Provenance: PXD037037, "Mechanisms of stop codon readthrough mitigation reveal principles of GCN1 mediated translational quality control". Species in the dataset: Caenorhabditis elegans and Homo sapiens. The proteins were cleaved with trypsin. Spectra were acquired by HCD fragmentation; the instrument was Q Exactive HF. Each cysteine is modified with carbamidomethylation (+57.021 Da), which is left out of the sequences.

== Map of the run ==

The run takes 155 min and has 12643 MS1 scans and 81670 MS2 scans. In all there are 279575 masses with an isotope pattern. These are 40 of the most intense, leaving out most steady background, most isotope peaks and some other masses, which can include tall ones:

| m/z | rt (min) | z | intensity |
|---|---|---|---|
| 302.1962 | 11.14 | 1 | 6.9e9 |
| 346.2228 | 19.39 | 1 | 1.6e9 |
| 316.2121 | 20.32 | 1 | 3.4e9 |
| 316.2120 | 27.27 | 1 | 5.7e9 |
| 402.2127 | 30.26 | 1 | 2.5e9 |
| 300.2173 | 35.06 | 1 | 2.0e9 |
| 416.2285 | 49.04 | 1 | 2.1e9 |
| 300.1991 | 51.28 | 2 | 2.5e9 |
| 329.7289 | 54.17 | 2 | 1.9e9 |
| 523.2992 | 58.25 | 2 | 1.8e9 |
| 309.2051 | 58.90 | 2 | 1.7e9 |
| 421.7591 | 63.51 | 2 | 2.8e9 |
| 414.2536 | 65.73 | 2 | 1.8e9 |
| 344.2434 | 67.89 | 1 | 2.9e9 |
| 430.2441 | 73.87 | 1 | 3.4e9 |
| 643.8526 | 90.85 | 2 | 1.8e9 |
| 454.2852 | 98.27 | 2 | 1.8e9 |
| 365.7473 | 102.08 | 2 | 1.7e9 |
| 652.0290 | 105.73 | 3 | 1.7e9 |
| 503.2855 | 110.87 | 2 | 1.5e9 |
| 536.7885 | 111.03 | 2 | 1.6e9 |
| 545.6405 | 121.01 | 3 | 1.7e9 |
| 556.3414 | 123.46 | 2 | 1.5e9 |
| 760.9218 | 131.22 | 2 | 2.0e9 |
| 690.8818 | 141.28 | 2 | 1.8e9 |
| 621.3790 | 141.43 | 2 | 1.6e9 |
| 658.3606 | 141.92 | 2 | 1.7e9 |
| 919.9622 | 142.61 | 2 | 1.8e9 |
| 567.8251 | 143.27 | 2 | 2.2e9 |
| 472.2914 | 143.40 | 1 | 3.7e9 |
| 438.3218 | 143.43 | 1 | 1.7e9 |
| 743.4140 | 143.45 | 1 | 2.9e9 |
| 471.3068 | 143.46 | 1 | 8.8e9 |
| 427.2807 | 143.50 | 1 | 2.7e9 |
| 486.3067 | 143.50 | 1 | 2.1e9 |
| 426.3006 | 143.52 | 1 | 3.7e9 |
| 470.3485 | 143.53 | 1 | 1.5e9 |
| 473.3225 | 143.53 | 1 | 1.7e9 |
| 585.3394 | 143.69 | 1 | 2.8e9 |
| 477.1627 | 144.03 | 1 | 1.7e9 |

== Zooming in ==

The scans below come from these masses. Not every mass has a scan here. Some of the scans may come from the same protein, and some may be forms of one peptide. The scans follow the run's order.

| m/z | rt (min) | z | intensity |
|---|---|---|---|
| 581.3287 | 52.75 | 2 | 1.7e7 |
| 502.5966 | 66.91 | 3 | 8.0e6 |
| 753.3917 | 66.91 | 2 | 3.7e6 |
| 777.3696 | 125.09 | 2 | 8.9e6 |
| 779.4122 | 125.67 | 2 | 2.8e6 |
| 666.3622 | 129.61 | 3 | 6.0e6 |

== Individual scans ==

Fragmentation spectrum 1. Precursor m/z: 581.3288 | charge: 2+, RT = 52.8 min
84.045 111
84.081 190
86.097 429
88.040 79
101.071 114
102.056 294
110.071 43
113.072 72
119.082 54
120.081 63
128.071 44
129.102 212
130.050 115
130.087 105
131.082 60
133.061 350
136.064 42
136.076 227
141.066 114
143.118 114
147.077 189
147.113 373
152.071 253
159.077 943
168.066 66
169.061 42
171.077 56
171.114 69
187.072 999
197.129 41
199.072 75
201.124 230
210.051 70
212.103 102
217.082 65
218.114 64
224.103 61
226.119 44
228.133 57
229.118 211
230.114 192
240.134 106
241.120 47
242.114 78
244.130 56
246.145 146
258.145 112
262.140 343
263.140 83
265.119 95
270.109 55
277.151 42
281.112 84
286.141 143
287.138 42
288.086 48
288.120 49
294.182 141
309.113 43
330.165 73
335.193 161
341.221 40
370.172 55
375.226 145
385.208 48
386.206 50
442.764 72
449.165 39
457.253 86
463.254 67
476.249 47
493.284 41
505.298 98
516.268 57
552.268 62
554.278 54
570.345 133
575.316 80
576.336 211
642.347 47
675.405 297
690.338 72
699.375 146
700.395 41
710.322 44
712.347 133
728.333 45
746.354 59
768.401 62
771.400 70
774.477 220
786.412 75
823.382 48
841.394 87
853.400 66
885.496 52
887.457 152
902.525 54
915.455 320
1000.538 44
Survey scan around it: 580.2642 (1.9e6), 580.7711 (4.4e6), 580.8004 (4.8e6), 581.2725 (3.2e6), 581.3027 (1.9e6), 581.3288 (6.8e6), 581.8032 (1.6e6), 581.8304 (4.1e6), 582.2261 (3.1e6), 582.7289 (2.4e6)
Hits:
1. ASTQVVAGISTK - 0.99
Explained peaks: 159.08 is b2 | 86.10 is Imm-L/I | 147.11 is y1 | 675.41 is y7 | 774.48 is y8 | 129.10 is y1-H2O | 576.34 is y6 | 84.08 is Imm-K-NH3 | 335.19 is y3 | 101.07 is Imm-Q | 141.07 is b2-H2O | 258.15 is internal GIS | 84.05 is Imm-Q-NH3 | 240.13 is internal GIS-H2O | 130.09 is y1-NH3 | 505.30 is y5 | 242.11 is b3-H2O | 442.76 is y9-H2O++ | 131.08 is a2 | 228.13 is internal VAG | 370.17 is b4-H2O | 902.53 is y9 | 493.28 is y10-H2O++ | 341.22 is internal VAGI

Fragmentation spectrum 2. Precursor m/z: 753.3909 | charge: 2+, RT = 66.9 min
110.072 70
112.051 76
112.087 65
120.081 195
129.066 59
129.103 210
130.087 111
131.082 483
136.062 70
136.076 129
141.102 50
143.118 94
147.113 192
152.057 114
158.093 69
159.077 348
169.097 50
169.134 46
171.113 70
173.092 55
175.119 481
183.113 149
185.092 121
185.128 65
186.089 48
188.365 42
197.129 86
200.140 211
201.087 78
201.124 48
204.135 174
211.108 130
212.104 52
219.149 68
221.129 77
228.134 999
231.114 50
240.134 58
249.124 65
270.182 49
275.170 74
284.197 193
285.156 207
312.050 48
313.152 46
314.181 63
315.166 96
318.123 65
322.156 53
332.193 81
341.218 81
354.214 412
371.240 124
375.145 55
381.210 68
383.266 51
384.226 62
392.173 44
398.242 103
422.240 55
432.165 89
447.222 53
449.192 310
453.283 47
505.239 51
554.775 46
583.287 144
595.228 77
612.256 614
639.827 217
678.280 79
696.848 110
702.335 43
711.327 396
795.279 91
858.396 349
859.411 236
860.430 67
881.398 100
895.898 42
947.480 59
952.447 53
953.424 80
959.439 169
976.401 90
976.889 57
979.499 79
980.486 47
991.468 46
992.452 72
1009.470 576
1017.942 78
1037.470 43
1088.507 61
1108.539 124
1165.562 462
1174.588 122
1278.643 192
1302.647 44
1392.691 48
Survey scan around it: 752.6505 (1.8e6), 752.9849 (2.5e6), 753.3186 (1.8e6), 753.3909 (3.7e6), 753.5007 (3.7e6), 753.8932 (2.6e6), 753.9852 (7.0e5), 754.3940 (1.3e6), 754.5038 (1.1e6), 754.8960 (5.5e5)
Hits:
1. INLGVGAYRDDQGK - 0.99
Explained peaks: 228.13 is b2 | 1009.47 is y9 | 1165.56 is y11 | 639.83 is y12++ | 200.14 is a2 | 129.10 is y1-H2O | 285.16 is internal NLG | 1278.64 is y12 | 147.11 is y1 | 204.14 is y2 | 583.29 is y11++ | 211.11 is b2-NH3 | 136.08 is Imm-Y | 1108.54 is y10 | 1174.59 is b11 | 130.09 is y1-NH3 | 696.85 is y13++ | 398.24 is b4 | 315.17 is y3-NH3 | 332.19 is y3 | 341.22 is b3 | 992.45 is y9-NH3 | 381.21 is b4-NH3 | 112.09 is Imm-R-NH3 | 314.18 is y3-H2O | 384.23 is internal NLGV | 952.45 is y8 | 447.22 is y4 | 505.24 is y9++ | 270.18 is internal LGV | 1392.69 is y13 | 554.78 is y10++ | 991.47 is y9-H2O | 1302.65 is b12

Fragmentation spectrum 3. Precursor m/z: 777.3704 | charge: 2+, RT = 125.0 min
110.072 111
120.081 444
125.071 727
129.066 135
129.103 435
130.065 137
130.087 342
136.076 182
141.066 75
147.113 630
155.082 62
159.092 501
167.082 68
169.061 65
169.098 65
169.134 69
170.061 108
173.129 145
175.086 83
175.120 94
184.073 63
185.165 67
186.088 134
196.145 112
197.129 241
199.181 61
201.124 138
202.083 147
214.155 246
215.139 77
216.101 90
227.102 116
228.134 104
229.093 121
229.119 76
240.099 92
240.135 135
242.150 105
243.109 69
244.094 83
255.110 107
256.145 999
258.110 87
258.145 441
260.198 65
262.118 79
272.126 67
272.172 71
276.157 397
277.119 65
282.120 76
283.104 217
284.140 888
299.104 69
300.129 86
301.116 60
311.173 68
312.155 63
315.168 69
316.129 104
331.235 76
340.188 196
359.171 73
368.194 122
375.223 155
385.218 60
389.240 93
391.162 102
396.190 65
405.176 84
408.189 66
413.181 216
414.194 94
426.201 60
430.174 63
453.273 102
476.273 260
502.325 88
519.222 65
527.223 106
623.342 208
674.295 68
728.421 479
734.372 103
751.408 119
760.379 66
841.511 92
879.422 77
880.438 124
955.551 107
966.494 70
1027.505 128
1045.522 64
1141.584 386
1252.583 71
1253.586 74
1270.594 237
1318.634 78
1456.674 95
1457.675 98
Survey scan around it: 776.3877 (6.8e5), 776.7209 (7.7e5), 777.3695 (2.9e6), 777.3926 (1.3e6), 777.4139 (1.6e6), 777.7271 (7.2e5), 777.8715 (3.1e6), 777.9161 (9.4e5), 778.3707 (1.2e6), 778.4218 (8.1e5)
Hits:
1. PWENFEQFTVEK - 0.99
Explained peaks: 256.15 is a2 | 284.14 is b2 | 147.11 is y1 | 159.09 is Imm-W | 120.08 is Imm-F | 258.15 is y2-H2O | 129.10 is y1-H2O | 276.16 is y2 | 130.09 is y1-NH3 | 476.27 is y4 | 1270.59 is y10 | 413.18 is b3 | 623.34 is y5 | 375.22 is y3 | 173.13 is internal TV-CO | 201.12 is internal TV | 1027.51 is y8 | 880.44 is y7 | 751.41 is y6 | 527.22 is b4 | 316.13 is internal WE | 734.37 is y6-NH3 | 391.16 is internal ENF | 1457.68 is y11 iso1 | 1456.67 is y11 | 240.10 is internal EQ-H2O | 258.11 is internal EQ | 405.18 is internal FEQ | 244.09 is internal EN | 262.12 is internal NF | 229.12 is internal VE | 1253.59 is y10-NH3 | 1252.58 is y10-H2O | 674.30 is b5 | 277.12 is internal FE | 519.22 is internal NFEQ | 430.17 is internal WEN

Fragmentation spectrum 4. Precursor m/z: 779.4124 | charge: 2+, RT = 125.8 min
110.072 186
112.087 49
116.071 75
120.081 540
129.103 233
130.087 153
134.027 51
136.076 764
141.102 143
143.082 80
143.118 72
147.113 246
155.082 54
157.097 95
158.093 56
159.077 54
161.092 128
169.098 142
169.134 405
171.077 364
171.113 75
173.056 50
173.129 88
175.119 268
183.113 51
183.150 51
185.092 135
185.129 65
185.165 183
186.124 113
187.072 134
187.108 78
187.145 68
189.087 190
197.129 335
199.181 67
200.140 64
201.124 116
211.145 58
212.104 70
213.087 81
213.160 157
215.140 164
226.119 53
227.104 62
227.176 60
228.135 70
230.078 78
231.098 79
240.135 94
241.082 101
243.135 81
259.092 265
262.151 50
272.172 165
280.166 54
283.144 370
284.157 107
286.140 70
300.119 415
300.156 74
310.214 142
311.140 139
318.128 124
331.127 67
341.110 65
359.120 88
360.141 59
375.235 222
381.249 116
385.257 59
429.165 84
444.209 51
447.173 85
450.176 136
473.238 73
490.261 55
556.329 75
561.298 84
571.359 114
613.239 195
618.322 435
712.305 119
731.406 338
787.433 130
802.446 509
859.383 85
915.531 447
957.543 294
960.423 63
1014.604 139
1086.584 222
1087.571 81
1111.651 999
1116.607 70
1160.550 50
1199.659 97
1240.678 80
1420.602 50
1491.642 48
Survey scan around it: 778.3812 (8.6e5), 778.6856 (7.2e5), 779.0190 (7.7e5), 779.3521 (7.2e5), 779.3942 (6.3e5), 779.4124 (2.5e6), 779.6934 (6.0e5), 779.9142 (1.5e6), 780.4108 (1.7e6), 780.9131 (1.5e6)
Hits:
1. STEEPVLALGADISR - 0.99
Explained peaks: 1111.65 is y11 | 802.45 is y8 | 915.53 is y9 | 618.32 is y6 | 300.12 is b3-H2O | 171.08 is b2-H2O | 731.41 is y7 | 175.12 is y1 | 375.24 is y3 | 189.09 is b2 | 310.21 is internal PVL | 1014.60 is y10 | 161.09 is a2 | 318.13 is b3 | 381.25 is internal PVLA | 447.17 is b4 | 561.30 is y5 | 429.17 is b4-H2O | 1240.68 is y12 | 556.33 is y11++ | 300.16 is internal ADI | 473.24 is y4-NH3 | 360.14 is internal TEE | 158.09 is y1-NH3 | 490.26 is y4 | 262.15 is y2 | 112.09 is Imm-R-NH3
Probable second peptide in the scan: GDGEIEGLTDSVLPR (2+, m/z 779.39): 173.06 is b2 | 230.08 is b3 | 272.17 is y2 | 359.12 is b4 | 385.26 is y3 | 571.36 is y5 | 787.43 is y7 | 957.54 is y9 | 1086.58 is y10 | 1199.66 is y11

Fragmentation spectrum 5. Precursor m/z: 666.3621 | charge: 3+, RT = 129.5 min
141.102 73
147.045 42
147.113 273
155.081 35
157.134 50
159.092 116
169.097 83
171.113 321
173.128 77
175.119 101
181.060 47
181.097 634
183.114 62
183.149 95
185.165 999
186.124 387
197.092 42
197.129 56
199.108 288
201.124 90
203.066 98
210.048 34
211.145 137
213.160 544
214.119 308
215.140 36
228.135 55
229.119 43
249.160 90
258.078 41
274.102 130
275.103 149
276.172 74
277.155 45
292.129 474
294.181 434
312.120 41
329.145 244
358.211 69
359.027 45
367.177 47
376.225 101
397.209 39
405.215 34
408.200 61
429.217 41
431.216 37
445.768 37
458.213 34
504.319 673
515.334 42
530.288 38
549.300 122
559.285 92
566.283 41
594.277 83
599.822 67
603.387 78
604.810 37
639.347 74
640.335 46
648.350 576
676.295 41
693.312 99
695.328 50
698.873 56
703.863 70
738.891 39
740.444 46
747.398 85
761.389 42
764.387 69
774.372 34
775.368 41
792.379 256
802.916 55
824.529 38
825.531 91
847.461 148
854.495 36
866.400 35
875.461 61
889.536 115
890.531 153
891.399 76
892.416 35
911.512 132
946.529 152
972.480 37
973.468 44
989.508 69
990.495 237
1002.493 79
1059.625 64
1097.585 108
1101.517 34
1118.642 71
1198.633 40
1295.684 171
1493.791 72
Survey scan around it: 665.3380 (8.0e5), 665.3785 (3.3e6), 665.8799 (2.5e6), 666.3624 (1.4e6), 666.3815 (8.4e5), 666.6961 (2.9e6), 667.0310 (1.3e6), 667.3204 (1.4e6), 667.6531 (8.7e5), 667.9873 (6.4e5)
Hits:
1. VIYQPTPTWGNHVPIFK - 0.99
Explained peaks: 185.17 is a2 | 504.32 is y4 | 181.10 is internal PT-H2O | 648.35 is y11++ | 213.16 is b2 | 292.13 is internal YQ | 294.18 is y2 | 171.11 is internal PT-CO | 199.11 is internal PT | 147.11 is y1 | 1295.68 is y11 | 211.15 is internal PI | 911.51 is y8 | 549.30 is y9++ | 159.09 is Imm-W | 1097.59 is y9 | 376.23 is b3 | 693.31 is internal PTWGNH | 183.15 is internal PI-CO | 747.40 is y13++ | 603.39 is y5 | 639.35 is y11-H2O++ | 276.17 is y2-H2O | 1493.79 is y13 | 358.21 is b3-H2O | 599.82 is y10++ | 408.20 is internal GNHV | 197.13 is internal VP | 698.87 is y12++ | 802.92 is y14-NH3++ | 740.44 is y6 | 277.16 is y2-NH3 | 1198.63 is y10 | 397.21 is internal PTPT | 738.89 is y13-NH3++ | 854.50 is y7 | 405.22 is internal IYQ

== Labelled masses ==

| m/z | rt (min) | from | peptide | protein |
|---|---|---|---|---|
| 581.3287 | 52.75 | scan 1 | ASTQVVAGISTK | cpi-2 |
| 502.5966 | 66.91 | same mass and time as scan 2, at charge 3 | INLGVGAYRDDQGK | got-2.2 |
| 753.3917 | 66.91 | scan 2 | INLGVGAYRDDQGK | got-2.2 |
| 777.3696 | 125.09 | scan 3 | PWENFEQFTVEK | cpi-2 |
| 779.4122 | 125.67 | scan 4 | STEEPVLALGADISR | prp-21 |
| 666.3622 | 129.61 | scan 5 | VIYQPTPTWGNHVPIFK | got-2.2 |

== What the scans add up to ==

- Scans 1 and 3: 2 peptides of Cystatin cpi-2 (cpi-2, G5ECM9). These scans cover residues 67-78 and 122-133 of its 143 residues.
- Scans 2 and 5: 2 peptides of Aspartate aminotransferase (got-2.2, Q17994). These scans cover residues 45-58 and 138-154 of its 414 residues.